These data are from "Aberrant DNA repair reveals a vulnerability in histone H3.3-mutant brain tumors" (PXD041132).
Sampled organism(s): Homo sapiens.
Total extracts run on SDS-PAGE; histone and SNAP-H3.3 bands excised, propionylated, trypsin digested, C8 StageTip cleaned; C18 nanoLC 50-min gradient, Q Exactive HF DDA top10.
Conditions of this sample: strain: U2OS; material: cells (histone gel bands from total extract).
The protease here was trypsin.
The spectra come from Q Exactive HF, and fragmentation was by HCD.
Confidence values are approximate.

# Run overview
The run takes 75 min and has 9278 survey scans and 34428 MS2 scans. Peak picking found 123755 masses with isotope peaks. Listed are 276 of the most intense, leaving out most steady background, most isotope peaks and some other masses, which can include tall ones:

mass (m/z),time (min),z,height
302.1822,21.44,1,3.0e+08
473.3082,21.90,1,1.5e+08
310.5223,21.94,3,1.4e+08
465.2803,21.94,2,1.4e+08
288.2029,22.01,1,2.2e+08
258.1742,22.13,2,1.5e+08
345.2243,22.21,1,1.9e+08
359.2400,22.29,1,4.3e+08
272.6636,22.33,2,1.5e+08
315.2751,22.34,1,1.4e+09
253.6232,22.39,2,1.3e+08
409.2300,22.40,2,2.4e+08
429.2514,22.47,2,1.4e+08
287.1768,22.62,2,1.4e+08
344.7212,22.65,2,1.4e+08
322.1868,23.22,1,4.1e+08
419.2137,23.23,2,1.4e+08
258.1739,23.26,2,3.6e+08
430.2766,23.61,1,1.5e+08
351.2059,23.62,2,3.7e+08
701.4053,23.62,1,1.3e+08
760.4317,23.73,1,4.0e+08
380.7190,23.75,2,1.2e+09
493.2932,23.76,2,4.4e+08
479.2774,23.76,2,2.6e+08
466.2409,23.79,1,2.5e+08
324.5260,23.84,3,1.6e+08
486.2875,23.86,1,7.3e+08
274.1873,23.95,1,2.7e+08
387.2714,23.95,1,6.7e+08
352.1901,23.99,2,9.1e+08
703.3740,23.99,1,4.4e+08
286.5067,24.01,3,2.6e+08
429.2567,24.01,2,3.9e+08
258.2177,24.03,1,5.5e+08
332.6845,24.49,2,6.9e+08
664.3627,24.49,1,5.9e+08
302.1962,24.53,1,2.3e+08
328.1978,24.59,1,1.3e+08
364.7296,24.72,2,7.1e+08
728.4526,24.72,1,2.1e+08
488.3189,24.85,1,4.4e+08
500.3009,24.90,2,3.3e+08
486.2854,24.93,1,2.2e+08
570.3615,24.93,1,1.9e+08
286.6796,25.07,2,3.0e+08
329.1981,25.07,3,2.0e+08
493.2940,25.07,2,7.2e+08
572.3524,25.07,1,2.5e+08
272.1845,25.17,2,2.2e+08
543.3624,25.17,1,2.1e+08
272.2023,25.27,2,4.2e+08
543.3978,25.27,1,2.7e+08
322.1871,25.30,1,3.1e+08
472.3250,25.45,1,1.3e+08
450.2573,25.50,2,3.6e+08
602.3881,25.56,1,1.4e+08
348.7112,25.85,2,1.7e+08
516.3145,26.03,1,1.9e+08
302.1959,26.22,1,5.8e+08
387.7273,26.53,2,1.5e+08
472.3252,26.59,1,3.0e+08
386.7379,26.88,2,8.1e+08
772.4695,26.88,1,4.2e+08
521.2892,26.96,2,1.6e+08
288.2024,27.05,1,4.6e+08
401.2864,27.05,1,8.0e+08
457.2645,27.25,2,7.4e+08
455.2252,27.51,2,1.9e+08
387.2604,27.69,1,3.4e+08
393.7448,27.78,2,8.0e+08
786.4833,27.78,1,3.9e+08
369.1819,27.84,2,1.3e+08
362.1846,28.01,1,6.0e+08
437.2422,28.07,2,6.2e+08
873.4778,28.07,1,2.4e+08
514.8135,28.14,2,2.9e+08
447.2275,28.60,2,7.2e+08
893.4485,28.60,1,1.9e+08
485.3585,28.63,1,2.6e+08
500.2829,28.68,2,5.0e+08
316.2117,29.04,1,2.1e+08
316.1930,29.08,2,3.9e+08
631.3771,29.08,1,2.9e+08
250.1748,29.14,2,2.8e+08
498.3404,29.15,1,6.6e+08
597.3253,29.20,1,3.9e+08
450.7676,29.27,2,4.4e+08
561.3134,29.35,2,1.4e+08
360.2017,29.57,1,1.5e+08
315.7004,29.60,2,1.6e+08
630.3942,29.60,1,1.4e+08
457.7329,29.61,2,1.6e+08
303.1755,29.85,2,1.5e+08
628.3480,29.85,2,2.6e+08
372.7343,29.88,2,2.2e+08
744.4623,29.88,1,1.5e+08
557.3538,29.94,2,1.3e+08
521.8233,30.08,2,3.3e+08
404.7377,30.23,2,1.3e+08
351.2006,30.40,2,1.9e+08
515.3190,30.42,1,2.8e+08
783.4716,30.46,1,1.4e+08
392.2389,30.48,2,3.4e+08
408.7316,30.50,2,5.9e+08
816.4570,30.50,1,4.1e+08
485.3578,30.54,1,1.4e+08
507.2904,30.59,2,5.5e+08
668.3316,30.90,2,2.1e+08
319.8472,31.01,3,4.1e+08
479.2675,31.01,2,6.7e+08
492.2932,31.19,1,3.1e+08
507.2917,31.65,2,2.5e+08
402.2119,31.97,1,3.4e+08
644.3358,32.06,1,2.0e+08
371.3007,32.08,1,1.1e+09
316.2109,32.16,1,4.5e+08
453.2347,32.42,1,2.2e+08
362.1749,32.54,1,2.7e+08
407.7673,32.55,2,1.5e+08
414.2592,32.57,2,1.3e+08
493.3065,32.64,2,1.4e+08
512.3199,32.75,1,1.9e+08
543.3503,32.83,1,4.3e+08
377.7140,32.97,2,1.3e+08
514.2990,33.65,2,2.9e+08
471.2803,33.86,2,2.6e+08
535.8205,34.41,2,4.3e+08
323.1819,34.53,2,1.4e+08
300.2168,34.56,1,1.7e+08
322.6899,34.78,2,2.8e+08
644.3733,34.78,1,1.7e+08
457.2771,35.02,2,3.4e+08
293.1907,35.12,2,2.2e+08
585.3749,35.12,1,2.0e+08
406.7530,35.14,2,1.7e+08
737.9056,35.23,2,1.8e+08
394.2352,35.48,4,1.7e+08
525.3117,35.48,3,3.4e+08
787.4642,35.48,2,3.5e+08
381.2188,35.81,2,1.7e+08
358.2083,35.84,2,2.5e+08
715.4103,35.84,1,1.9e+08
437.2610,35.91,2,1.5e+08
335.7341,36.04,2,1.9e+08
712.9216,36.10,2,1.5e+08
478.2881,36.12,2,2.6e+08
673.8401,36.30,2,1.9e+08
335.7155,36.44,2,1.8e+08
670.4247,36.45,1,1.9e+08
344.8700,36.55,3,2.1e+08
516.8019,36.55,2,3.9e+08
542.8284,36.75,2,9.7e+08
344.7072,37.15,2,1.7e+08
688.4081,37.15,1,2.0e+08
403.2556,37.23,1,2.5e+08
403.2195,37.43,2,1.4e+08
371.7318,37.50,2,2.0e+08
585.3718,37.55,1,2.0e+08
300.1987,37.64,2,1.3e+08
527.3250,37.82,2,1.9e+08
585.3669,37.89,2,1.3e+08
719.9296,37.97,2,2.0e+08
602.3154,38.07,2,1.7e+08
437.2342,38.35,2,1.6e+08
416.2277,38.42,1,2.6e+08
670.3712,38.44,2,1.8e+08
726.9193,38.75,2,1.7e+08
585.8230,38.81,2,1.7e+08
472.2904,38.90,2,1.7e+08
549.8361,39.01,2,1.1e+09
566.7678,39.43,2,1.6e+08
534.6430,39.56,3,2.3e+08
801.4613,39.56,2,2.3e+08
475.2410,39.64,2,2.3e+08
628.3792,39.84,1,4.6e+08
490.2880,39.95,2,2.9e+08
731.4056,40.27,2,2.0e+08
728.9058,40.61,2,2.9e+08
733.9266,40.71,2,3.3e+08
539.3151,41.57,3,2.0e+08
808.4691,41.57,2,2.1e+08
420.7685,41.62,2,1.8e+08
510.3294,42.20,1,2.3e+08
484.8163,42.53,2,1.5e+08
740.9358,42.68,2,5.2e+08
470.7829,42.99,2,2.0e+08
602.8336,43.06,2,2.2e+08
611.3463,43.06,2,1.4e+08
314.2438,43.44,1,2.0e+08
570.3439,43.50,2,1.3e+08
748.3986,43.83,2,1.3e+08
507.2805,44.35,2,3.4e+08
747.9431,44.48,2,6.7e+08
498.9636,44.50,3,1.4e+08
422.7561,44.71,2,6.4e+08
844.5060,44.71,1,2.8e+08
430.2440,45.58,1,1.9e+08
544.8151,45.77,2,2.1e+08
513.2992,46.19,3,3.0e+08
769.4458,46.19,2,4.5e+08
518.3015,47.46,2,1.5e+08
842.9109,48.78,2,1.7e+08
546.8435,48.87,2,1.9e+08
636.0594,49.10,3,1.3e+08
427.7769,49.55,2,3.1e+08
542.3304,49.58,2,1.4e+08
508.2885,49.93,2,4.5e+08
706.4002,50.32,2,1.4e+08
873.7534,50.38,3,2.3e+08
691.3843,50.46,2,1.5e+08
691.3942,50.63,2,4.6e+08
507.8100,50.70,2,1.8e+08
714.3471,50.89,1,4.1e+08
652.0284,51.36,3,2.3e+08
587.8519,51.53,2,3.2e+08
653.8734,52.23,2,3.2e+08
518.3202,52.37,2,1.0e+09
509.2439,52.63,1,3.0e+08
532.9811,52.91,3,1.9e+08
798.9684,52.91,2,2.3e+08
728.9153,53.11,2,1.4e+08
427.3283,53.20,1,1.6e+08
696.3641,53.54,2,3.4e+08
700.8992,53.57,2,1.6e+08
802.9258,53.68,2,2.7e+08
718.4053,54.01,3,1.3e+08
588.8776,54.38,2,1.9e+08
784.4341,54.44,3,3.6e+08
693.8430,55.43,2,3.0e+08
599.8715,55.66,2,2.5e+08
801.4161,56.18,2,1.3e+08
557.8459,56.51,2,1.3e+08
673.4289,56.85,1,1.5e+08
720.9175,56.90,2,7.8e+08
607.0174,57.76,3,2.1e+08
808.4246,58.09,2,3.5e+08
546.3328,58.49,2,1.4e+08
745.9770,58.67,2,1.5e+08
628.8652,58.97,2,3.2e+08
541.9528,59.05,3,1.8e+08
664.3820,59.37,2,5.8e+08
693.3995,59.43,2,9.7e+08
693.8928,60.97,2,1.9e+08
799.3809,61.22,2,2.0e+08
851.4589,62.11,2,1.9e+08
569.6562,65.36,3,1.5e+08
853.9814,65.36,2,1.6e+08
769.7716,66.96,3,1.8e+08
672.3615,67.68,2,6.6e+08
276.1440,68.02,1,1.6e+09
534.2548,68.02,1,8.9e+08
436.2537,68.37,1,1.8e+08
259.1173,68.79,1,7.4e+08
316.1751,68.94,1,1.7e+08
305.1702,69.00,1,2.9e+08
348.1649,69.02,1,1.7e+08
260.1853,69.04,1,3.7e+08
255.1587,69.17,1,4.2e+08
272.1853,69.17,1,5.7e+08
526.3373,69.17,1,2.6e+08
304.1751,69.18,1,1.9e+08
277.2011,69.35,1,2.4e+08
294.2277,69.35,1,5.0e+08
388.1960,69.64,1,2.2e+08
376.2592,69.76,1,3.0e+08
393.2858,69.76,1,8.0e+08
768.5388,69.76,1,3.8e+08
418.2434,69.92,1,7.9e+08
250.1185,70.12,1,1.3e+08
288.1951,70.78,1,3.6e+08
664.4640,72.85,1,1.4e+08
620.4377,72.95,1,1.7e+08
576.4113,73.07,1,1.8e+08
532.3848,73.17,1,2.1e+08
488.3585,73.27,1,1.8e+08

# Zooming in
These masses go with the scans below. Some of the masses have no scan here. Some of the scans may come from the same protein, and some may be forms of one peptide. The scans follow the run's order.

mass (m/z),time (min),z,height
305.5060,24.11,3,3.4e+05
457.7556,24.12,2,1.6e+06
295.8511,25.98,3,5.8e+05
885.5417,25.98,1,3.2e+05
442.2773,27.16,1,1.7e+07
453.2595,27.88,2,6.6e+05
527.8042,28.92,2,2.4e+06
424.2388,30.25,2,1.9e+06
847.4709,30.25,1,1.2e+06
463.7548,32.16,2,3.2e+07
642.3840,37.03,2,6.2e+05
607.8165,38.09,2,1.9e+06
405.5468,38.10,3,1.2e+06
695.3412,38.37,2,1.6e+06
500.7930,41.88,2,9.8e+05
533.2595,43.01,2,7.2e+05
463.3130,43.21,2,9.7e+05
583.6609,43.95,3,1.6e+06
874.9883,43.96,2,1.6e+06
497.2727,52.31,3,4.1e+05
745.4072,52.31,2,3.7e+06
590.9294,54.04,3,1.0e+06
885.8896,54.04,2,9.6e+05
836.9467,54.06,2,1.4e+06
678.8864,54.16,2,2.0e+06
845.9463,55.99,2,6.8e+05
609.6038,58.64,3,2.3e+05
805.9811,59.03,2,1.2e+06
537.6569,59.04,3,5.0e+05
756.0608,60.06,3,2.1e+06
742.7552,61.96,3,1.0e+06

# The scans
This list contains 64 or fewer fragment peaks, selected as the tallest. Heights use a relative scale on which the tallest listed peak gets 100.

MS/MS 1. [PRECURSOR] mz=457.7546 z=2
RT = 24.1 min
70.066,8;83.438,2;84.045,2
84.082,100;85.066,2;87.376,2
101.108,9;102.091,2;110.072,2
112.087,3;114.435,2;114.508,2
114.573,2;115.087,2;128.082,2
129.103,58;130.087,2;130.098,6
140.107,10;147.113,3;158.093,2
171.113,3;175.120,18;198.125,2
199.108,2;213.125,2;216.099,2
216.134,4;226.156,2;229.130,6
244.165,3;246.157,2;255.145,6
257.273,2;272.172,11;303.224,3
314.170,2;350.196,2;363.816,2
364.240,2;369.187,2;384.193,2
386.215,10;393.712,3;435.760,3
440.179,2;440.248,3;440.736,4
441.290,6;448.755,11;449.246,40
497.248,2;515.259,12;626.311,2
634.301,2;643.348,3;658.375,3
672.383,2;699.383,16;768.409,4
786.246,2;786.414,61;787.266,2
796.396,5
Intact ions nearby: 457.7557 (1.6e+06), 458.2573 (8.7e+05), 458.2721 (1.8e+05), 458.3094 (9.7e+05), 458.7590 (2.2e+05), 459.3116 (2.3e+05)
Identified fragments:
175.12: y1 +R
272.17: y2 +P
386.22: y3 +N
515.26: y4 +E
699.38: y5 +K[+56.0262]
350.20: y5++
786.41: y6 +S
393.71: y6++
216.13: b2 +KS
643.35: b5 +K[+56.0262]EN
158.09: y1-NH3
255.15: y2-NH3
369.19: y3-NH3
497.25: y4-H2O
768.41: y6-H2O
198.13: b2-H2O
199.11: b2-NH3
626.31: b5-NH3
101.11: a1
448.76: parent-H2O++
449.25: parent-NH3++
70.07: imm P
84.05: imm E-H2O
84.08: imm K-NH3
112.09: imm R-NH3
Leading candidate: KSK[+56.0262]ENPR
ID confidence: 90%
Source protein: Transgelin-2 (TAGLN2, P37802)

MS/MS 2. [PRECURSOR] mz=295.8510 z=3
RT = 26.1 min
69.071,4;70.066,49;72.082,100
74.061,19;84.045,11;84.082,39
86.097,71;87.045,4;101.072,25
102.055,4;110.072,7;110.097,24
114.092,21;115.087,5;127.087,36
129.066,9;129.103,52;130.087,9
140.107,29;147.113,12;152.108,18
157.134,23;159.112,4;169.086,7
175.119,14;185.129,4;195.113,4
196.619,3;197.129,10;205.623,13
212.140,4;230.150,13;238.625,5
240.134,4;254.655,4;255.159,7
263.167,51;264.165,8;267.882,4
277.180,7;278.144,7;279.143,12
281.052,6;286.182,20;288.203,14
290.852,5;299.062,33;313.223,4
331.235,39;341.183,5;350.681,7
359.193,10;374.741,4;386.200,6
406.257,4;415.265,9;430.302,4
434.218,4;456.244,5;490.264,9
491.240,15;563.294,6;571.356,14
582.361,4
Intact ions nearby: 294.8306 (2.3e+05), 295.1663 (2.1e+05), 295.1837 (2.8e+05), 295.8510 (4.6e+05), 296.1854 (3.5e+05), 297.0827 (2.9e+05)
Identified fragments:
147.11: y1 +K
74.06: y1++
331.24: y2 +K[+56.0262]
430.30: y3 +V
230.15: b2 +TK
359.19: b3 +E
456.24: b4 +P
129.10: y1-H2O
130.09: y1-NH3
313.22: y2-H2O
212.14: b2-H2O
341.18: b3-H2O
70.07: imm P
72.08: imm V
84.05: imm E-H2O
84.08: imm K-NH3
102.06: imm E
Leading candidate: TKEPVK[+56.0262]K
ID confidence: 90%
Source protein: Heterogeneous nuclear ribonucleoprotein D0 (HNRNPD, Q14103)

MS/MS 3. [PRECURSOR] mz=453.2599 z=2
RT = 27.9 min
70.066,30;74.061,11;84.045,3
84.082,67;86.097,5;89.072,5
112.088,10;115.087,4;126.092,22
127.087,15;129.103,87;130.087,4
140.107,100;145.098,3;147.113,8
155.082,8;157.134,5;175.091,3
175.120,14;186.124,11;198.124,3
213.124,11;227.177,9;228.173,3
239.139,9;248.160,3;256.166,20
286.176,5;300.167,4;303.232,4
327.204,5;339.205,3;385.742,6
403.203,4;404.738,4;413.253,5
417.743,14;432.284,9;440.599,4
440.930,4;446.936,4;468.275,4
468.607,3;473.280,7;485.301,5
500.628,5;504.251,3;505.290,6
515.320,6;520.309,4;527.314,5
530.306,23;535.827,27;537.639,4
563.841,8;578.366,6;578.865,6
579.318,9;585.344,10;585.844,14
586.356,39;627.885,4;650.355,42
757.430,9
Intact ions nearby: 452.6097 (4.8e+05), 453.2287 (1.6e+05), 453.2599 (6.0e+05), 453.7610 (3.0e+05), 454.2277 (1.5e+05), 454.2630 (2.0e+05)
Identified fragments:
147.11: y1 +K
248.16: y2 +T
432.28: y3 +K[+56.0262]
579.32: y4 +M[+15.9949]
650.36: y5 +A
417.74: y6++ +K[+56.0262]
256.17: b2 +AK[+56.0262]
327.20: b3 +A
129.10: y1-H2O
130.09: y1-NH3
515.32: y4-CH4SO
586.36: y5-CH4SO
385.74: y6-CH4SO++
239.14: b2-NH3
228.17: a2
74.06: imm T
84.08: imm K-NH3
Leading candidate: AK[+56.0262]AM[+15.9949]K[+56.0262]TK
ID confidence: 90%
Source protein: Heterogeneous nuclear ribonucleoprotein D0 (HNRNPD, Q14103)

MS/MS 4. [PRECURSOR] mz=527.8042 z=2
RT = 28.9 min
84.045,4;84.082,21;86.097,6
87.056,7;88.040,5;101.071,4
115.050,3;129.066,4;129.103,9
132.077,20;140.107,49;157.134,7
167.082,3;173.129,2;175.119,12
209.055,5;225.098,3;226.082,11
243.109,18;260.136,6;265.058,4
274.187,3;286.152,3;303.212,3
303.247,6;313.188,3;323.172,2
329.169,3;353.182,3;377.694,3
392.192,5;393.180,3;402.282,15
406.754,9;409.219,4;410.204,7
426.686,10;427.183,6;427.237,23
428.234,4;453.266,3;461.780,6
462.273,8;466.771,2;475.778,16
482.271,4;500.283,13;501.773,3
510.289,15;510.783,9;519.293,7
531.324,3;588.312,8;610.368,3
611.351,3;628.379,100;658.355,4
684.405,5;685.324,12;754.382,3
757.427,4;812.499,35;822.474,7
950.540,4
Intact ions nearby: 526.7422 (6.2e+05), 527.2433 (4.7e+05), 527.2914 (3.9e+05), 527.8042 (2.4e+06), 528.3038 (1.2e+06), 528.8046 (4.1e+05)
Identified fragments:
303.21: y2 +RK
402.28: y3 +V
531.32: y4 +E
628.38: y5 +P
812.50: y6 +K[+56.0262]
406.75: y6++
243.11: b2 +NQ
129.10: y1-H2O
610.37: y5-H2O
611.35: y5-NH3
461.78: y7-H2O++
462.27: y7-NH3++
225.10: b2-H2O
226.08: b2-NH3
409.22: b3-H2O
410.20: b3-NH3
87.06: a1
519.29: parent-NH3++
313.19: internal-QK[+56.0262]
482.27: internal-PEVR
510.29: internal-K[+56.0262]PEV
84.05: imm E-H2O
84.08: imm K-NH3
101.07: imm Q
Leading candidate: NQK[+56.0262]PEVRK
ID confidence: 90%
Source protein: Large ribosomal subunit protein eL24 (RPL24, P83731)

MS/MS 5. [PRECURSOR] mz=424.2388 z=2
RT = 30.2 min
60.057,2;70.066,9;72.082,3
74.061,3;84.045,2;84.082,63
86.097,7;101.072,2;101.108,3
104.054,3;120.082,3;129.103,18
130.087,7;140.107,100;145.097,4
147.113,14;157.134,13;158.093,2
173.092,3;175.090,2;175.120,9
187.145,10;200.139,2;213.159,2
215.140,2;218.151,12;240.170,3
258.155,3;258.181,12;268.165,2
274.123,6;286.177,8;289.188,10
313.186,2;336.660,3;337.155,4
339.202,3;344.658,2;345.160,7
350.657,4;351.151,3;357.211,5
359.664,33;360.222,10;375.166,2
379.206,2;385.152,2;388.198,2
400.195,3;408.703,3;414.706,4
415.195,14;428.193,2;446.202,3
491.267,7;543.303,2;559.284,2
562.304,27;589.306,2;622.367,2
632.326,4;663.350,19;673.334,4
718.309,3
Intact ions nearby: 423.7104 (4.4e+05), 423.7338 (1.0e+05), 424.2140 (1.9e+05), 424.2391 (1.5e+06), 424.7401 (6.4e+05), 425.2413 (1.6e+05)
Identified fragments:
147.11: y1 +K
218.15: y2 +A
289.19: y3 +A
360.22: y4 +A
491.27: y5 +M
562.30: y6 +A
663.35: y7 +T
286.18: b2 +K[+56.0262]T
357.21: b3 +A
129.10: y1-H2O
130.09: y1-NH3
200.14: y2-H2O
268.17: b2-H2O
339.20: b3-H2O
157.13: a1
258.18: a2
274.12: internal-AMA
345.16: internal-AMAA
74.06: imm T
84.08: imm K-NH3
101.11: imm K
104.05: imm M
Leading candidate: K[+56.0262]TAMAAAK
ID confidence: 85%
Source protein: Large ribosomal subunit protein eL24 (RPL24, P83731)

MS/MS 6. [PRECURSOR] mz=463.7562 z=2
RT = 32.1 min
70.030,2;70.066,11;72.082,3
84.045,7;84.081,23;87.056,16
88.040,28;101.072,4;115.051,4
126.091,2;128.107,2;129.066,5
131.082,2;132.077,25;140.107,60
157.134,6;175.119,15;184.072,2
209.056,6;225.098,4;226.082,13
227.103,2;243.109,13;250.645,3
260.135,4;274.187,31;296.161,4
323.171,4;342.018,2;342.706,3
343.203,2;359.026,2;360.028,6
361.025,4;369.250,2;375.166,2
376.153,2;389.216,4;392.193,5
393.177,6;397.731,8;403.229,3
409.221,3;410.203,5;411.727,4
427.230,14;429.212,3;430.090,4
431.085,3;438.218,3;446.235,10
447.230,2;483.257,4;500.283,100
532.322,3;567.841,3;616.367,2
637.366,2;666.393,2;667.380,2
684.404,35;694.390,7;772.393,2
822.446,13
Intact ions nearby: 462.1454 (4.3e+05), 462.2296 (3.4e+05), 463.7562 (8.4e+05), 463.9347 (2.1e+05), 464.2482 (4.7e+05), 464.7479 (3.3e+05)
Relative to scan 4, the neutral mass is about 128.10 Da lighter. Recurring here: that scan's b2. Moved by the same mass: that scan's y2 to 175.12 (y1 here), y3 to 274.19 (y2 here), y4 to 403.23 (y3 here), y5 to 500.28 (y4 here), y6 to 684.40 (y5 here).
Identified fragments:
175.12: y1 +R
274.19: y2 +V
403.23: y3 +E
500.28: y4 +P
250.65: y4++
684.40: y5 +K[+56.0262]
342.71: y5++
243.11: b2 +NQ
427.23: b3 +K[+56.0262]
483.26: y4-NH3
666.39: y5-H2O
667.38: y5-NH3
397.73: y6-H2O++
225.10: b2-H2O
226.08: b2-NH3
409.22: b3-H2O
410.20: b3-NH3
87.06: a1
227.10: internal-PE
70.07: imm P
72.08: imm V
84.05: imm E-H2O
101.07: imm Q
Leading candidate: NQK[+56.0262]PEVR
ID confidence: 90%
Source protein: Large ribosomal subunit protein eL24 (RPL24, P83731)

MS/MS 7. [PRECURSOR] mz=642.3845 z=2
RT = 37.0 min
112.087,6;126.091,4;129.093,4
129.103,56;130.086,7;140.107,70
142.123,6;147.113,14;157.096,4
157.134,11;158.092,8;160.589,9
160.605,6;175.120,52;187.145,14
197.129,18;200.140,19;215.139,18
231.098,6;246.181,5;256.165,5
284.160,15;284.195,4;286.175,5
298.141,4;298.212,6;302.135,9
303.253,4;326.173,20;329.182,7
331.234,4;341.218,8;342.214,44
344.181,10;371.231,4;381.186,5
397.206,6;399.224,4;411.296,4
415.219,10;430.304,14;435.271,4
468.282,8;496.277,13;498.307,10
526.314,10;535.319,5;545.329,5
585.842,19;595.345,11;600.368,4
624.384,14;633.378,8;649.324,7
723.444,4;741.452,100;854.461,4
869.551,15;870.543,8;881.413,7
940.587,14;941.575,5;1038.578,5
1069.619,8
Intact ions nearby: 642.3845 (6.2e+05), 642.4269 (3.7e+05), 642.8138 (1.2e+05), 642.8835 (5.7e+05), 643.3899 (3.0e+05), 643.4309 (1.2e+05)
Identified fragments:
147.11: y1 +K
246.18: y2 +V
430.30: y3 +K[+56.0262]
545.33: y4 +D
741.45: y6 +PV
371.23: y6++
869.55: y7 +K
435.27: y7++
940.59: y8 +A
1069.62: y9 +E
535.32: y9++
585.84: y10++ +T
215.14: b2 +LT
344.18: b3 +E
415.22: b4 +A
854.46: b8
1038.58: b9 +K[+56.0262]
129.10: y1-H2O
130.09: y1-NH3
723.44: y6-H2O
526.31: y9-H2O++
197.13: b2-H2O
326.17: b3-H2O
397.21: b4-H2O
187.15: a2
633.38: parent-H2O++
200.14: internal-AK
231.10: internal-TE
284.20: internal-K[+56.0262]V
302.14: internal-TEA
329.18: internal-EAK
399.22: internal-VDK[+56.0262]
496.28: internal-PVDK[+56.0262]
595.35: internal-PVDK[+56.0262]V
Leading candidate: LTEAKPVDK[+56.0262]VK
ID confidence: 90%
Source protein: Large ribosomal subunit protein bL12m (MRPL12, P52815)

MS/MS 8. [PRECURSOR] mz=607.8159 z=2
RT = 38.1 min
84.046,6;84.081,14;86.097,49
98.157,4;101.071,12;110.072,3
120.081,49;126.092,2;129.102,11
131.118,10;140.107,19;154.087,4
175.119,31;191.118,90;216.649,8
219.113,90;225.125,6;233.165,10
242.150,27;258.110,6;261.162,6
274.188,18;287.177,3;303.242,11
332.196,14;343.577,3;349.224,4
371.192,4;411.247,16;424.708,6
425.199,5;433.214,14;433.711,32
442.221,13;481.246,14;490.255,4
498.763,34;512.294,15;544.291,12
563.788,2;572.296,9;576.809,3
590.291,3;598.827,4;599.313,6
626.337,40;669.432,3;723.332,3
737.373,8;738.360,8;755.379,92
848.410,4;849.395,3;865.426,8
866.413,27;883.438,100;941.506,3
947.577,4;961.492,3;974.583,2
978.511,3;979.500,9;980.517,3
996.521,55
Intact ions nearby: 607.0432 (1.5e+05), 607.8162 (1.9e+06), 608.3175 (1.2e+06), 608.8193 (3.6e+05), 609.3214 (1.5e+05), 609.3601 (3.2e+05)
Identified fragments:
175.12: y1 +R
274.19: y2 +V
411.25: y3 +H
512.29: y4 +T
626.34: y5 +N
755.38: y6 +E
883.44: y7 +Q
442.22: y7++
996.52: y8 +L
498.76: y8++
572.30: y9++ +F
219.11: b2 +AF
332.20: b3 +L
737.37: y6-H2O
738.36: y6-NH3
865.43: y7-H2O
866.41: y7-NH3
433.21: y7-H2O++
433.71: y7-NH3++
978.51: y8-H2O
979.50: y8-NH3
490.26: y8-NH3++
563.79: y9-NH3++
191.12: a2
233.17: internal-FL-CO
242.15: internal-LQ
258.11: internal-QE
261.16: internal-FL
371.19: internal-LQE
84.05: imm E-H2O
86.10: imm L/I
101.07: imm Q
110.07: imm H
120.08: imm F
Leading candidate: AFLQENTHVR
ID confidence: 99%
Source protein: DNA dC->dU-editing enzyme APOBEC-3B (APOBEC3B, Q9UH17) (or a close relative)

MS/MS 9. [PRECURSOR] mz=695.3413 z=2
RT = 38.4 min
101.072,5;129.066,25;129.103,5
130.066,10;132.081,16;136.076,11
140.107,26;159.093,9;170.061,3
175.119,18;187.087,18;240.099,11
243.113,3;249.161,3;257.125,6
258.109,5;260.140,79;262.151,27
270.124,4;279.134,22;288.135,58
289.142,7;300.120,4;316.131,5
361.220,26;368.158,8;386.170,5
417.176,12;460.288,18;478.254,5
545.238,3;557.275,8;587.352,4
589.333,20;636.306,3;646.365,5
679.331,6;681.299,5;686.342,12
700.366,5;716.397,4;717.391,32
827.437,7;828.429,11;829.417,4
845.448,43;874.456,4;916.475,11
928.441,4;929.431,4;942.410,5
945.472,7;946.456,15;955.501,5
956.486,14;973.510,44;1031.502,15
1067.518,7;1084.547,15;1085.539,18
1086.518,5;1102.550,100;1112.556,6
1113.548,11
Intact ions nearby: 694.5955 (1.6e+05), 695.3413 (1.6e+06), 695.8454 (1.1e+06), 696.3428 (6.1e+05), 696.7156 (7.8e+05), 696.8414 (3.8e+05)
Identified fragments:
175.12: y1 +R
262.15: y2 +S
361.22: y3 +V
460.29: y4 +V
589.33: y5 +E
717.39: y6 +Q
845.45: y7 +Q
973.51: y8 +Q
1102.55: y9 +E
288.14: b2 +TW
417.18: b3 +E
545.24: b4 +Q
700.37: y6-NH3
827.44: y7-H2O
828.43: y7-NH3
955.50: y8-H2O
956.49: y8-NH3
478.25: y8-H2O++
1084.55: y9-H2O
636.31: y10-NH3++
270.12: b2-H2O
260.14: a2
686.34: parent-H2O++
240.10: internal-EQ-H2O
257.13: internal-QQ
258.11: internal-EQ
316.13: internal-WE
368.16: internal-EQQ-H2O
386.17: internal-EQQ
101.07: imm Q
159.09: imm W
Leading candidate: TWEQQQEVVSR
ID confidence: 99%
Source protein: Drebrin-like protein (DBNL, Q9UJU6)

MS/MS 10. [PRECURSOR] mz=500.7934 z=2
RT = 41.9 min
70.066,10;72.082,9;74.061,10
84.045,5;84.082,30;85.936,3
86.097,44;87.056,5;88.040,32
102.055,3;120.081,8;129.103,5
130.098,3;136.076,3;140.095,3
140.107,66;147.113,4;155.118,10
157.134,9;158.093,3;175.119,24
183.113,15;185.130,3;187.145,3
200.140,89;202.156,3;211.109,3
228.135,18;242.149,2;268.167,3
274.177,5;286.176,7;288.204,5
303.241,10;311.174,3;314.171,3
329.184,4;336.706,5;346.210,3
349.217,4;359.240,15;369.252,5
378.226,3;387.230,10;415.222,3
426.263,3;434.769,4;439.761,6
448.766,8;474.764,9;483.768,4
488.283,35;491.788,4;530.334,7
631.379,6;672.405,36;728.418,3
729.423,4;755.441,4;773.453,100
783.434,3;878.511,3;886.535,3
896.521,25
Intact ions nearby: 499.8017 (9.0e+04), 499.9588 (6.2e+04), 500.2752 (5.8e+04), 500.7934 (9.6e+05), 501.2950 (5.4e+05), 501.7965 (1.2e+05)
Identified fragments:
175.12: y1 +R
288.20: y2 +I
359.24: y3 +A
488.28: y4 +E
672.41: y5 +K[+56.0262]
336.71: y5++
773.45: y6 +T
387.23: y6++
886.54: y7 +L
228.14: b2 +NL
329.18: b3 +T
158.09: y1-NH3
755.44: y6-H2O
378.23: y6-H2O++
434.77: y7-H2O++
211.11: b2-NH3
311.17: b3-H2O
87.06: a1
200.14: a2
491.79: parent-H2O++
157.13: internal-AI-CO
185.13: internal-AI
268.17: internal-TK[+56.0262]-H2O
286.18: internal-TK[+56.0262]
314.17: internal-K[+56.0262]E
415.22: internal-TK[+56.0262]E
74.06: imm T
84.05: imm E-H2O
86.10: imm L/I
102.06: imm E
Leading candidate: NLTK[+56.0262]EAIR
ID confidence: 90%
Source protein: Transcription elongation factor A protein 1 (TCEA1, P23193)

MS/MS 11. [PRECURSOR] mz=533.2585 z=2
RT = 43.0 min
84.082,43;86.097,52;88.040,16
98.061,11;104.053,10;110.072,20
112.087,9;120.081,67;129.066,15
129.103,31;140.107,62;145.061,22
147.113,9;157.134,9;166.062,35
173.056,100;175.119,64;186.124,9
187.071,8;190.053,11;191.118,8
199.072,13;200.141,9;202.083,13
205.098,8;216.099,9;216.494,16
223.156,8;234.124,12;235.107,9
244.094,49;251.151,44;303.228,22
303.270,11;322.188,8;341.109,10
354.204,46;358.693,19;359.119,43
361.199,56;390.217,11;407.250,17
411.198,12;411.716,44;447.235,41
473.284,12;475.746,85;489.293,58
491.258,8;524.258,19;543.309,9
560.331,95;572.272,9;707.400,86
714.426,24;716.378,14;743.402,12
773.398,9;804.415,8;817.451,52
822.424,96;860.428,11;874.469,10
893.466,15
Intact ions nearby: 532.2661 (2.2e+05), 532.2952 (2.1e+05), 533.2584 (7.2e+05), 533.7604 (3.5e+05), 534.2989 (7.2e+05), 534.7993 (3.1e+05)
Identified fragments:
175.12: y1 +R
361.20: y2 +W
489.29: y3 +K
560.33: y4 +A
707.40: y5 +F
354.20: y5++
822.42: y6 +D
411.72: y6++
893.47: y7 +A
447.24: y7++
475.75: y8++ +G
173.06: b2 +DG
244.09: b3 +A
359.12: b4 +D
543.31: y4-NH3
804.42: y6-H2O
341.11: b4-H2O
88.04: a1
145.06: a2
216.10: a3
524.26: parent-H2O++
129.07: internal-GA
187.07: internal-AD
200.14: internal-AK
84.08: imm K-NH3
112.09: imm R-NH3
120.08: imm F
Leading candidate: DGADFAKWR
ID confidence: 99%
Source protein: Fructose-bisphosphate aldolase A (ALDOA, P04075) (or a close relative)

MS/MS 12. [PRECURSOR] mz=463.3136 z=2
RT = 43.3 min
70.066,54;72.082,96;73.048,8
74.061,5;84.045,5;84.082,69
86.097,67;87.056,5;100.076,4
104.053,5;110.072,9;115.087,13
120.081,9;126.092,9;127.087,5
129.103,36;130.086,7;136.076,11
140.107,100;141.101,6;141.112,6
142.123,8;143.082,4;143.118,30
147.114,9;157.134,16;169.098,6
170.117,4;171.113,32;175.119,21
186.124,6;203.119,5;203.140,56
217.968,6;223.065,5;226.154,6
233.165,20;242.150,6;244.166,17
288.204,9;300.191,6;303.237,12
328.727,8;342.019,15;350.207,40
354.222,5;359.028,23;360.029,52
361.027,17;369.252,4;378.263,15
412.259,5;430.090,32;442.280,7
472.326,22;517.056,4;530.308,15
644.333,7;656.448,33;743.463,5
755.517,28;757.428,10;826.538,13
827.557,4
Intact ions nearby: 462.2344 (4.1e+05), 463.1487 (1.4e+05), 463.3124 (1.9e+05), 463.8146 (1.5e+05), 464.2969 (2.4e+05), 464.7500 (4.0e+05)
Identified fragments:
175.12: y1 +R
288.20: y2 +I
472.33: y3 +K[+56.0262]
656.45: y4 +K[+56.0262]
328.73: y4++
755.52: y5 +V
378.26: y5++
171.11: b2 +VA
143.12: a2
72.08: imm V
86.10: imm L/I
Leading candidate: VAVK[+56.0262]K[+56.0262]IR
ID confidence: 90%
Source protein: Serine/threonine-protein kinase PDIK1L (PDIK1L, Q8N165) (or a close relative)

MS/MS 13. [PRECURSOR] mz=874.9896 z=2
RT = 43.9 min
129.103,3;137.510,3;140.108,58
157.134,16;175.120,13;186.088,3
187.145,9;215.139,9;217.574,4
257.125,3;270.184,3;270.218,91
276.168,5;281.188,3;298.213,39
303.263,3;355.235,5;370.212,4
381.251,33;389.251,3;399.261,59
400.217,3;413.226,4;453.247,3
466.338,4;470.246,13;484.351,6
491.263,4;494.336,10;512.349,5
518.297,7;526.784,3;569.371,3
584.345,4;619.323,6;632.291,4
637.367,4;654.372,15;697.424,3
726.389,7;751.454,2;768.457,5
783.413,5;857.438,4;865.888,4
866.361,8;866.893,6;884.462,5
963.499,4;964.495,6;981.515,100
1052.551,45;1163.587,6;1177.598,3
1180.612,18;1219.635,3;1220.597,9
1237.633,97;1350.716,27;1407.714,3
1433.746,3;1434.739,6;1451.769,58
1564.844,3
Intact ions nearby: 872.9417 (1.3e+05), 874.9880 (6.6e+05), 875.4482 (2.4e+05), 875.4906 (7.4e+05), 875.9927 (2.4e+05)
Identified fragments:
175.12: y1 +R
276.17: y2 +T
413.23: y3 +H
470.25: y4 +G
654.37: y5 +K[+56.0262]
783.41: y6 +E
884.46: y7 +T
981.52: y8 +P
491.26: y8++
1052.55: y9 +A
526.78: y9++
1180.61: y10 +Q
1237.63: y11 +G
619.32: y11++
1350.72: y12 +I
1451.77: y13 +T
726.39: y13++
1564.84: y14 +I
298.21: b2 +K[+56.0262]I
399.26: b3 +T
512.35: b4 +I
569.37: b5 +G
697.42: b6 +Q
768.46: b7 +A
963.50: y8-H2O
964.50: y8-NH3
1163.59: y10-NH3
1219.64: y11-H2O
1220.60: y11-NH3
1433.75: y13-H2O
1434.74: y13-NH3
281.19: b2-NH3
381.25: b3-H2O
494.34: b4-H2O
157.13: a1
270.22: a2
484.35: a4
186.09: internal-GQ
187.15: internal-IT-CO
215.14: internal-IT
257.13: internal-GQA
370.21: internal-IGQA
Leading candidate: K[+56.0262]ITIGQAPTEK[+56.0262]GHTR
ID confidence: 85%
Source protein: C-1-tetrahydrofolate synthase, cytoplasmic (MTHFD1, P11586)

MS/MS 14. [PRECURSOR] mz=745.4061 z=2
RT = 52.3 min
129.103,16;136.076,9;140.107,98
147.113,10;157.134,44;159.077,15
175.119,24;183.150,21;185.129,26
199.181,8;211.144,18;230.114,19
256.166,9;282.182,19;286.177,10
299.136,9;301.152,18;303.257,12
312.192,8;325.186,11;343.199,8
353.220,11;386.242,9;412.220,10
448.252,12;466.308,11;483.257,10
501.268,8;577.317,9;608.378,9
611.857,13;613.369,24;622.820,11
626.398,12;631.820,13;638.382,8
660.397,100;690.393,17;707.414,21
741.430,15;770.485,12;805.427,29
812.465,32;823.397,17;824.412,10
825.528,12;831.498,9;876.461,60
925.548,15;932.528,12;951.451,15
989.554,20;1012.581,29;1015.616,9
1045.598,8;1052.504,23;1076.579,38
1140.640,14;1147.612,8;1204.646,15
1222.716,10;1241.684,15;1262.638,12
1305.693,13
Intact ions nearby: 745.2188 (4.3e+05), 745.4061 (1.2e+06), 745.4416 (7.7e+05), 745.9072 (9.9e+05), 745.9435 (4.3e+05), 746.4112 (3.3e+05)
Identified fragments:
175.12: y1 +R
577.32: y4 +M[+15.9949]AK[+56.0262]
690.39: y5 +I
805.43: y6 +D
876.46: y7 +A
989.55: y8 +L
1076.58: y9 +S
1147.61: y10 +A
1204.65: y11 +G
1305.69: y12 +T
185.13: b2 +AI
286.18: b3 +T
343.20: b4 +G
501.27: b6 +AS
626.40: y5-CH4SO
741.43: y6-CH4SO
812.47: y7-CH4SO
925.55: y8-CH4SO
1012.58: y9-CH4SO
1140.64: y11-CH4SO
1241.68: y12-CH4SO
325.19: b4-H2O
483.26: b6-H2O
157.13: a2
230.11: internal-TGA
Leading candidate: AITGASLADIM[+15.9949]AK[+56.0262]R
ID confidence: 90%
Source protein: Large ribosomal subunit protein eL24 (RPL24, P83731)

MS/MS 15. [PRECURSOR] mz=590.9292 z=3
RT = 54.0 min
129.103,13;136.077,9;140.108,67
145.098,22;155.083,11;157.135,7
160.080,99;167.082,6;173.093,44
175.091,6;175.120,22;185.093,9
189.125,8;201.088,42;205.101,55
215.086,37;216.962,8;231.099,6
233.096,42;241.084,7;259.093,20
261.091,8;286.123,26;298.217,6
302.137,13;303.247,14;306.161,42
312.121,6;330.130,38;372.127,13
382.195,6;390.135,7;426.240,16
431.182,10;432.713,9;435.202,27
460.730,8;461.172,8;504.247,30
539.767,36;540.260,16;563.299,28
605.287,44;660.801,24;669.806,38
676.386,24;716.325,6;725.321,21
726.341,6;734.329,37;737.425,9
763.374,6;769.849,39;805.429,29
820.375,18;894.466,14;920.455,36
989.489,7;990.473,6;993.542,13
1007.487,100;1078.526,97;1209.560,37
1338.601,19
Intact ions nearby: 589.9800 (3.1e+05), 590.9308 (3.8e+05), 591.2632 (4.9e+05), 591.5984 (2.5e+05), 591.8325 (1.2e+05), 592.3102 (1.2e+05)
Identified fragments:
175.12: y1 +R
306.16: y2 +M
435.20: y3 +E
563.30: y4 +K
676.39: y5 +L
805.43: y6 +E
920.46: y7 +D
460.73: y7++
1007.49: y8 +S
504.25: y8++
1078.53: y9 +A
539.77: y9++
1209.56: y10 +M
605.29: y10++
1338.60: y11 +E
669.81: y11++
734.33: y12++ +E
769.85: y13++ +A
820.38: y14++ +T
233.10: b2 +MT
660.80: y11-H2O++
725.32: y12-H2O++
215.09: b2-H2O
286.12: b3-H2O
205.10: a2
145.10: internal-TA-CO
155.08: internal-TA-H2O
173.09: internal-TA
201.09: internal-AE
231.10: internal-EE-CO
241.08: internal-EE-H2O
259.09: internal-EE
261.09: internal-EM
302.14: internal-TAE
312.12: internal-AEE-H2O
330.13: internal-AEE
372.13: internal-EEM-H2O
390.14: internal-EEM
431.18: internal-TAEE
461.17: internal-AEEM
Leading candidate: MTAEEMASDELKEMR
ID confidence: 99%
Source protein: Transcription elongation factor A protein 1 (TCEA1, P23193)

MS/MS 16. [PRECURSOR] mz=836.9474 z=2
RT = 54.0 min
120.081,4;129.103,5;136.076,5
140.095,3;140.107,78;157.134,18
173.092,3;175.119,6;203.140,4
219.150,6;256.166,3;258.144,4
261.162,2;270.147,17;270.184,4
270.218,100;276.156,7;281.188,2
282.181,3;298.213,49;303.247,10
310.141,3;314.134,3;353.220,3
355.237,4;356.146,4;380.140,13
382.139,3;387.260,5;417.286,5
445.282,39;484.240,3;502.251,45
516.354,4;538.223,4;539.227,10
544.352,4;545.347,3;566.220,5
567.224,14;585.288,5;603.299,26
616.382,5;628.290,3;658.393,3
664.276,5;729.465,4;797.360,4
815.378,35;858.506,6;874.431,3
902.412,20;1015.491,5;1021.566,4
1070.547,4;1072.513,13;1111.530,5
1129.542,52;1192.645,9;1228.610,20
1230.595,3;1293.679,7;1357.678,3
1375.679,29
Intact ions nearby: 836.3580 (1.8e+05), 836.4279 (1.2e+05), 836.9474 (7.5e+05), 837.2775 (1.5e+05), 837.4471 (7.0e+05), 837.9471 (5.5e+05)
Identified fragments:
276.16: y2 +EK
502.25: y4 +PE
603.30: y5 +T
815.38: y7 +PD
902.41: y8 +S
1015.49: y9 +L
1072.51: y10 +G
1129.54: y11 +G
1228.61: y12 +V
1375.68: y13 +F
298.21: b2 +K[+56.0262]I
445.28: b3 +F
544.35: b4 +V
658.39: b6 +GG
858.51: b8 +LS
129.10: y1-H2O
258.14: y2-H2O
484.24: y4-H2O
585.29: y5-H2O
1111.53: y11-H2O
1357.68: y13-H2O
281.19: b2-NH3
157.13: a1
270.22: a2
417.29: a3
516.35: a4
261.16: internal-IF
314.13: internal-PDT
356.15: internal-PEE
120.08: imm F
Leading candidate: K[+56.0262]IFVGGLSPDTPEEK
ID confidence: 90%
Source protein: Heterogeneous nuclear ribonucleoprotein D0 (HNRNPD, Q14103)

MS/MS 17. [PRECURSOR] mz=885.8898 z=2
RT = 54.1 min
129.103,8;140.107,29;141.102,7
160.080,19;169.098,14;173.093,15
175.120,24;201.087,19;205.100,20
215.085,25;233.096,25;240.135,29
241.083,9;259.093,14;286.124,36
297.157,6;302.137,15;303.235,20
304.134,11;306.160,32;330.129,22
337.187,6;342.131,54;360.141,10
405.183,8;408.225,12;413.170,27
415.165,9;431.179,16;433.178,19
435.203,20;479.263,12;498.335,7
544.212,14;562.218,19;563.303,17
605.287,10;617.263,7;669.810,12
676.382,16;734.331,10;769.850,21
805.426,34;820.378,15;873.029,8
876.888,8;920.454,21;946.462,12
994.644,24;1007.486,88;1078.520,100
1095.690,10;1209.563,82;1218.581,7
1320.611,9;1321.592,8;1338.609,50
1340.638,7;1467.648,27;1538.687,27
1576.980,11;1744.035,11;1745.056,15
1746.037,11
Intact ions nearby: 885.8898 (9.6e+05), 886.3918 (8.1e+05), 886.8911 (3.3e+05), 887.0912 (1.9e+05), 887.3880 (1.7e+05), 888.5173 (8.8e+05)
The same neutral mass as scan 15, in a different charge state and at about the same time. The peaks in common include that scan's y9, y10, y10++, y11, y11++, y12++, y13++ and y14++.
Identified fragments:
175.12: y1 +R
306.16: y2 +M
435.20: y3 +E
563.30: y4 +K
676.38: y5 +L
805.43: y6 +E
920.45: y7 +D
1007.49: y8 +S
1078.52: y9 +A
1209.56: y10 +M
605.29: y10++
1338.61: y11 +E
669.81: y11++
1467.65: y12 +E
734.33: y12++
1538.69: y13 +A
769.85: y13++
820.38: y14++ +T
233.10: b2 +MT
304.13: b3 +A
433.18: b4 +E
562.22: b5 +E
1320.61: y11-H2O
1321.59: y11-NH3
215.09: b2-H2O
286.12: b3-H2O
415.17: b4-H2O
544.21: b5-H2O
205.10: a2
405.18: a4
876.89: parent-H2O++
173.09: internal-TA
201.09: internal-AE
241.08: internal-EE-H2O
259.09: internal-EE
302.14: internal-TAE
330.13: internal-AEE
431.18: internal-TAEE
Leading candidate: MTAEEMASDELKEMR
ID confidence: 99%
Source protein: Transcription elongation factor A protein 1 (TCEA1, P23193)

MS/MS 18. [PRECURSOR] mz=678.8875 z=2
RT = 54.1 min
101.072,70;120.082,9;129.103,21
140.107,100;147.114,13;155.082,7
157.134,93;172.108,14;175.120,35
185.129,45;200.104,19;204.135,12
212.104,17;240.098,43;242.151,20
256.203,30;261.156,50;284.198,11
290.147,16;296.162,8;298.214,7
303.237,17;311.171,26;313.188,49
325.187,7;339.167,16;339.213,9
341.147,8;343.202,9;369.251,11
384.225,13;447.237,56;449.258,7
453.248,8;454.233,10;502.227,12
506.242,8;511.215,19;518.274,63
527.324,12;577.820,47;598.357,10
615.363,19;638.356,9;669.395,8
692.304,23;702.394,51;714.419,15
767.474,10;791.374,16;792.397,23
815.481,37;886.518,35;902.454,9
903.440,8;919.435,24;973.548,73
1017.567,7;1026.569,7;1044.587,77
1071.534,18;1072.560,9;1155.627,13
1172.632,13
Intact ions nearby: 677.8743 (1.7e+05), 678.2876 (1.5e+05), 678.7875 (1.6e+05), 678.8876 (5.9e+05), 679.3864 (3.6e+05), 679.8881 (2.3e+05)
Identified fragments:
147.11: y1 +K
204.14: y2 +G
261.16: y3 +G
447.24: y4 +W
518.27: y5 +A
702.39: y6 +K[+56.0262]
815.48: y7 +L
886.52: y8 +A
973.55: y9 +S
1044.59: y10 +A
185.13: b2 +AL
313.19: b3 +Q
384.23: b4 +A
129.10: y1-H2O
1026.57: y10-H2O
1155.63: y11-NH3
577.82: y11-H2O++
296.16: b3-NH3
453.25: b5-H2O
454.23: b5-NH3
638.36: b7-NH3
157.13: a2
172.11: internal-QA-CO
200.10: internal-QA
242.15: internal-LQ
298.21: internal-LK[+56.0262]
369.25: internal-ALK[+56.0262]
101.07: imm Q
Leading candidate: ALQASALK[+56.0262]AWGGK
ID confidence: 90%
Source protein: Fructose-bisphosphate aldolase A (ALDOA, P04075)

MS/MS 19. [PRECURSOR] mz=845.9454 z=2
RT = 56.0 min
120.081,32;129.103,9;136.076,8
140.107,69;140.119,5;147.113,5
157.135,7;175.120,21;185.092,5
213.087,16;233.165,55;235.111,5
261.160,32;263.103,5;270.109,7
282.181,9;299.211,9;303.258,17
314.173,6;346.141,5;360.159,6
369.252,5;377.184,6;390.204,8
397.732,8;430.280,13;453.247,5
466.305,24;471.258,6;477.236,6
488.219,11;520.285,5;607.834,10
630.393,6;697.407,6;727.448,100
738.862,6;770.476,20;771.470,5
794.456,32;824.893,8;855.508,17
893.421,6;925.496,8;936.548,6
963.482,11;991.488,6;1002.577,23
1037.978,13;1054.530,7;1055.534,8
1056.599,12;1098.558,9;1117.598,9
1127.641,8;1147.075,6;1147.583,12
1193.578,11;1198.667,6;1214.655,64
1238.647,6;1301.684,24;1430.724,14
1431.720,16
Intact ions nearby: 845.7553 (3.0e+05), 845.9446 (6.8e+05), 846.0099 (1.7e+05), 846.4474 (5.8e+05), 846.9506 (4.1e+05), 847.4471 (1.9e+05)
Identified fragments:
175.12: y1 +R
430.28: y3 +AK[+56.0262]
630.39: y5 +SI
727.45: y6 +P
855.51: y7 +Q
1002.58: y8 +F
1117.60: y9 +D
1214.66: y10 +P
607.83: y10++
1301.68: y11 +S
1430.72: y12 +E
261.16: b2 +FL
390.20: b3 +E
477.24: b4 +S
233.17: a2
185.09: internal-SP
213.09: internal-PD
263.10: internal-DF
360.16: internal-PDF
369.25: internal-IAK[+56.0262]
488.22: internal-PDFQ
120.08: imm F
1431.72: y12 iso1
Leading candidate: FLESPDFQPSIAK[+56.0262]R
ID confidence: 90%
Source protein: Serine/threonine-protein phosphatase 2A 56 kDa regulatory subunit alpha isoform (PPP2R5A, Q15172)

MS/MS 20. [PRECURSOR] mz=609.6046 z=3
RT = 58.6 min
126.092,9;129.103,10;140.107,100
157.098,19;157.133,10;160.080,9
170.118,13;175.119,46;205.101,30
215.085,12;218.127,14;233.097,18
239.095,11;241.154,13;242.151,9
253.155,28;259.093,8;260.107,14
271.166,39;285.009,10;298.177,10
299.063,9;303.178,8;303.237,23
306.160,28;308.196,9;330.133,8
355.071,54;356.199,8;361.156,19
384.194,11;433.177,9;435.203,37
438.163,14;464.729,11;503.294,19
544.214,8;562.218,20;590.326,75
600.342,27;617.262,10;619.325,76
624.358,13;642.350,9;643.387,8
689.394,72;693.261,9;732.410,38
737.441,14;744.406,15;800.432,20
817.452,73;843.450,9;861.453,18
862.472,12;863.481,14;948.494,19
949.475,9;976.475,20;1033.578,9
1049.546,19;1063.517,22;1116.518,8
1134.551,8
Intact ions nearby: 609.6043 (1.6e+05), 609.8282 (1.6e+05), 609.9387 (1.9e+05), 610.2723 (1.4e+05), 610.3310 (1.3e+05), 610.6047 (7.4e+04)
Against scan 15, the neutral mass is about 56.03 Da heavier. The peaks in common include scan 15's b2, y1, y2 and y3. Shifted by that mass: scan 15's y4 to 619.33, y5 to 732.41, y6 to 861.45, y7 to 976.48, y8 to 1063.52.
Identified fragments:
175.12: y1 +R
306.16: y2 +M
435.20: y3 +E
619.33: y4 +K[+56.0262]
732.41: y5 +L
861.45: y6 +E
976.48: y7 +D
1063.52: y8 +S
1134.55: y9 +A
233.10: b2 +MT
433.18: b4 +AE
562.22: b5 +E
693.26: b6 +M
843.45: y6-H2O
215.09: b2-H2O
544.21: b5-H2O
205.10: a2
330.13: internal-AEE
Leading candidate: MTAEEMASDELK[+56.0262]EMR
ID confidence: 90%
Source protein: Transcription elongation factor A protein 1 (TCEA1, P23193)

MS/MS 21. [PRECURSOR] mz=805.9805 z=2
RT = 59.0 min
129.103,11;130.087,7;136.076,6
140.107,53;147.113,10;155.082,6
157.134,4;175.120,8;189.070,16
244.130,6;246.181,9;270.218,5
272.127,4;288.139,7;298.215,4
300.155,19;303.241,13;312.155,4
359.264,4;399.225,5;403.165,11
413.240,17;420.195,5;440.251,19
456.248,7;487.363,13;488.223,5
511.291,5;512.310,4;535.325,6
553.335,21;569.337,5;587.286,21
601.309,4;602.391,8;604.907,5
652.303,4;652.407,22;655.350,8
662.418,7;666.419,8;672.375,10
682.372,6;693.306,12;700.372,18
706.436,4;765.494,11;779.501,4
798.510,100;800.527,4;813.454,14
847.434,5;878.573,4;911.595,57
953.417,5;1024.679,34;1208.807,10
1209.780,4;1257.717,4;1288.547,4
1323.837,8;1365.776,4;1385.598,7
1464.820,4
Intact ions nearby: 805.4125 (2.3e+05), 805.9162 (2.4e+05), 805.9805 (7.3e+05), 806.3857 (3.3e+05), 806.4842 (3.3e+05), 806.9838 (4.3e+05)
Identified fragments:
147.11: y1 +K
246.18: y2 +V
359.26: y3 +L
487.36: y4 +K
602.39: y5 +D
798.51: y7 +PV
911.60: y8 +I
1024.68: y9 +I
1208.81: y10 +K[+56.0262]
604.91: y10++
1323.84: y11 +D
662.42: y11++
189.07: b2 +MG
288.14: b3 +V
403.17: b4 +D
587.29: b5 +K[+56.0262]
700.37: b6 +I
813.45: b7 +I
1365.78: b12
129.10: y1-H2O
130.09: y1-NH3
672.38: a6
244.13: internal-DK
270.22: internal-K[+56.0262]I-CO
272.13: internal-GVD
298.22: internal-K[+56.0262]I
300.16: internal-DK[+56.0262]
312.16: internal-PVD
399.23: internal-VDK[+56.0262]
413.24: internal-DK[+56.0262]I
440.25: internal-PVDK
456.25: internal-GVDK[+56.0262]
512.31: internal-VDK[+56.0262]I
553.34: internal-PVDKL
652.41: internal-PVDKLV
Leading candidate: MGVDK[+56.0262]IIPVDKLVK
ID confidence: 90%
Source protein: Microtubule-associated protein RP/EB family member 1 (MAPRE1, Q15691)

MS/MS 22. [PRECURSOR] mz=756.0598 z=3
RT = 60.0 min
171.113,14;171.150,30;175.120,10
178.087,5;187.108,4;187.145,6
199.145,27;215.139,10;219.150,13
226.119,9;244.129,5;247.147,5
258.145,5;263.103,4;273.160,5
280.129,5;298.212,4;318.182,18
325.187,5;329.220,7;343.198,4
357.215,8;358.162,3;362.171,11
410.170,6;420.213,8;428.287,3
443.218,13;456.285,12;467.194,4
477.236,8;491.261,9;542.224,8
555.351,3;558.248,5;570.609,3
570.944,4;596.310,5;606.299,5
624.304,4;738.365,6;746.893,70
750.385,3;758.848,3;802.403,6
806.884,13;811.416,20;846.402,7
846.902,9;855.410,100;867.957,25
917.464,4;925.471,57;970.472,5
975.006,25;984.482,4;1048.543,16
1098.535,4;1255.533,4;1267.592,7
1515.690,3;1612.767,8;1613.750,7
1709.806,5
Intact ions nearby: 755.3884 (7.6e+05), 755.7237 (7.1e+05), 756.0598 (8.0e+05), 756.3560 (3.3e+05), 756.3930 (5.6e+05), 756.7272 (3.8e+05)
Identified fragments:
175.12: y1 +R
491.26: y8++
746.89: y13++
811.42: y14++ +E
867.96: y15++ +L
925.47: y16++ +D
975.01: y17++ +V
1048.54: y18++ +F
171.11: b2 +AV
318.18: b3 +F
802.40: y14-H2O++
750.39: parent-NH3+++
358.16: internal-DLE
362.17: internal-FVD
443.22: internal-VVDE
Leading candidate: AVFVDLEPTVVDEVRTGTYR
ID confidence: 90%
Source protein: Tubulin alpha-3C chain (TUBA3C, P0DPH7) (or a close relative)

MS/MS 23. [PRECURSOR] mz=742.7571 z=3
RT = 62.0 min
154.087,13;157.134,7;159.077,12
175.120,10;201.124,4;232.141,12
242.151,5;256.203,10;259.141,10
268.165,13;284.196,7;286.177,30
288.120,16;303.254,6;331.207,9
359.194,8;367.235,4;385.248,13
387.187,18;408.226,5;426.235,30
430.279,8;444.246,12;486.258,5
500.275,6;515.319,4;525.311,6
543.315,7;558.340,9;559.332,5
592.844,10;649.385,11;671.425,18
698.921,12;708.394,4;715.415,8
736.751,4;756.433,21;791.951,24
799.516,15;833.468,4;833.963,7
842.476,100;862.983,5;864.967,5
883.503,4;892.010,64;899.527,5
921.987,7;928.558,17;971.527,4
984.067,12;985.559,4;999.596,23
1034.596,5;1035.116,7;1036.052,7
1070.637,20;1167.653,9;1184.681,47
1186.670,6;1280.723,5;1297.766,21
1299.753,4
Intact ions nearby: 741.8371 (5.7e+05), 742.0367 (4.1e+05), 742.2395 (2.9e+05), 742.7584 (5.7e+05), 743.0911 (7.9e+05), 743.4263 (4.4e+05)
Identified fragments:
175.12: y1 +R
232.14: y2 +G
331.21: y3 +V
430.28: y4 +V
558.34: y5 +Q
671.43: y6 +L
799.52: y7 +K
928.56: y8 +E
999.60: y9 +A
1070.64: y10 +A
1184.68: y11 +N
592.84: y11++
1297.77: y12 +I
649.39: y12++
698.92: y13++ +V
756.43: y14++ +D
791.95: y15++ +A
842.48: y16++ +T
892.01: y17++ +V
984.07: y18++ +K[+56.0262]
1034.60: y19++ +T
159.08: b2 +SA
444.25: b4 +TK[+56.0262]
543.32: b5 +V
1167.65: y11-NH3
833.47: y16-H2O++
833.96: y16-NH3++
883.50: y17-NH3++
426.24: b4-H2O
525.31: b5-H2O
515.32: a5
736.75: parent-H2O+++
201.12: internal-VT
242.15: internal-LQ
256.20: internal-K[+56.0262]V-CO
268.17: internal-TK[+56.0262]-H2O
284.20: internal-K[+56.0262]V
286.18: internal-TK[+56.0262]
288.12: internal-TAD
367.24: internal-TK[+56.0262]V-H2O
385.25: internal-TK[+56.0262]V
387.19: internal-VTAD
Leading candidate: SATK[+56.0262]VTADVINAAEKLQVVGR
ID confidence: 90%
Source protein: D-3-phosphoglycerate dehydrogenase (PHGDH, O43175)

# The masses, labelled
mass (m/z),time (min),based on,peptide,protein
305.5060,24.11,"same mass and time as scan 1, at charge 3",KSK[+56.0262]ENPR,TAGLN2
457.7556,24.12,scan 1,KSK[+56.0262]ENPR,TAGLN2
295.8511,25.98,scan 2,TKEPVK[+56.0262]K,HNRNPD
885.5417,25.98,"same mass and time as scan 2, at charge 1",TKEPVK[+56.0262]K,HNRNPD
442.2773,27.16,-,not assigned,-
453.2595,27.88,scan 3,AK[+56.0262]AM[+15.9949]K[+56.0262]TK,HNRNPD
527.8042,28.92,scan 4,NQK[+56.0262]PEVRK,RPL24
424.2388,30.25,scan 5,K[+56.0262]TAMAAAK,RPL24
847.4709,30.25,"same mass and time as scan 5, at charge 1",K[+56.0262]TAMAAAK,RPL24
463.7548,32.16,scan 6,NQK[+56.0262]PEVR,RPL24
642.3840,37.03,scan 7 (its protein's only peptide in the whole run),LTEAKPVDK[+56.0262]VK,MRPL12 (rests on one peptide)
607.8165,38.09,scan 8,AFLQENTHVR,APOBEC3B (or a close relative)
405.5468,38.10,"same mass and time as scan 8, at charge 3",AFLQENTHVR,APOBEC3B (or a close relative)
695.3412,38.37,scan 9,TWEQQQEVVSR,DBNL
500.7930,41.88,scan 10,NLTK[+56.0262]EAIR,TCEA1
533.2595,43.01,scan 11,DGADFAKWR,ALDOA (or a close relative)
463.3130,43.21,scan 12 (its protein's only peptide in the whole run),VAVK[+56.0262]K[+56.0262]IR,PDIK1L (or a close relative) (rests on one peptide)
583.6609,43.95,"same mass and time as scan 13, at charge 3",K[+56.0262]ITIGQAPTEK[+56.0262]GHTR,MTHFD1
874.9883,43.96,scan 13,K[+56.0262]ITIGQAPTEK[+56.0262]GHTR,MTHFD1
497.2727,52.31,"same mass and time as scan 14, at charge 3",AITGASLADIM[+15.9949]AK[+56.0262]R,RPL24
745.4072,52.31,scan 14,AITGASLADIM[+15.9949]AK[+56.0262]R,RPL24
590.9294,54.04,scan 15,MTAEEMASDELKEMR,TCEA1
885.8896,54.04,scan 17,MTAEEMASDELKEMR,TCEA1
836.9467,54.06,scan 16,K[+56.0262]IFVGGLSPDTPEEK,HNRNPD
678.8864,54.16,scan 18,ALQASALK[+56.0262]AWGGK,ALDOA
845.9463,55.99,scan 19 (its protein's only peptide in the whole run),FLESPDFQPSIAK[+56.0262]R,PPP2R5A (rests on one peptide)
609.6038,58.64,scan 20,MTAEEMASDELK[+56.0262]EMR,TCEA1
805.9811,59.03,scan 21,MGVDK[+56.0262]IIPVDKLVK,MAPRE1
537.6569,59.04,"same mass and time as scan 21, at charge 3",MGVDK[+56.0262]IIPVDKLVK,MAPRE1
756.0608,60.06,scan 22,AVFVDLEPTVVDEVRTGTYR,TUBA3C (or a close relative)
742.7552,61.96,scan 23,SATK[+56.0262]VTADVINAAEKLQVVGR,PHGDH

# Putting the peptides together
- Scans 2, 3 and 16: 3 peptides of Heterogeneous nuclear ribonucleoprotein D0 (HNRNPD, Q14103). These scans cover residues 172-197 of its 355 residues.
- Scans 4, 5, 6 and 14: 4 peptides of Large ribosomal subunit protein eL24 (RPL24, P83731). These scans cover residues 81-102 and 124-131 of its 157 residues.
- Scans 10, 15, 17 and 20: 2 peptides of Transcription elongation factor A protein 1 (TCEA1, P23193). These scans cover residues 223-237 and 239-246 of its 301 residues.
- Scans 11 and 18: 2 peptides of Fructose-bisphosphate aldolase A (ALDOA, P04075). These scans cover residues 141-149 and 305-317 of its 364 residues. 1 of the peptides could also come from a close relative.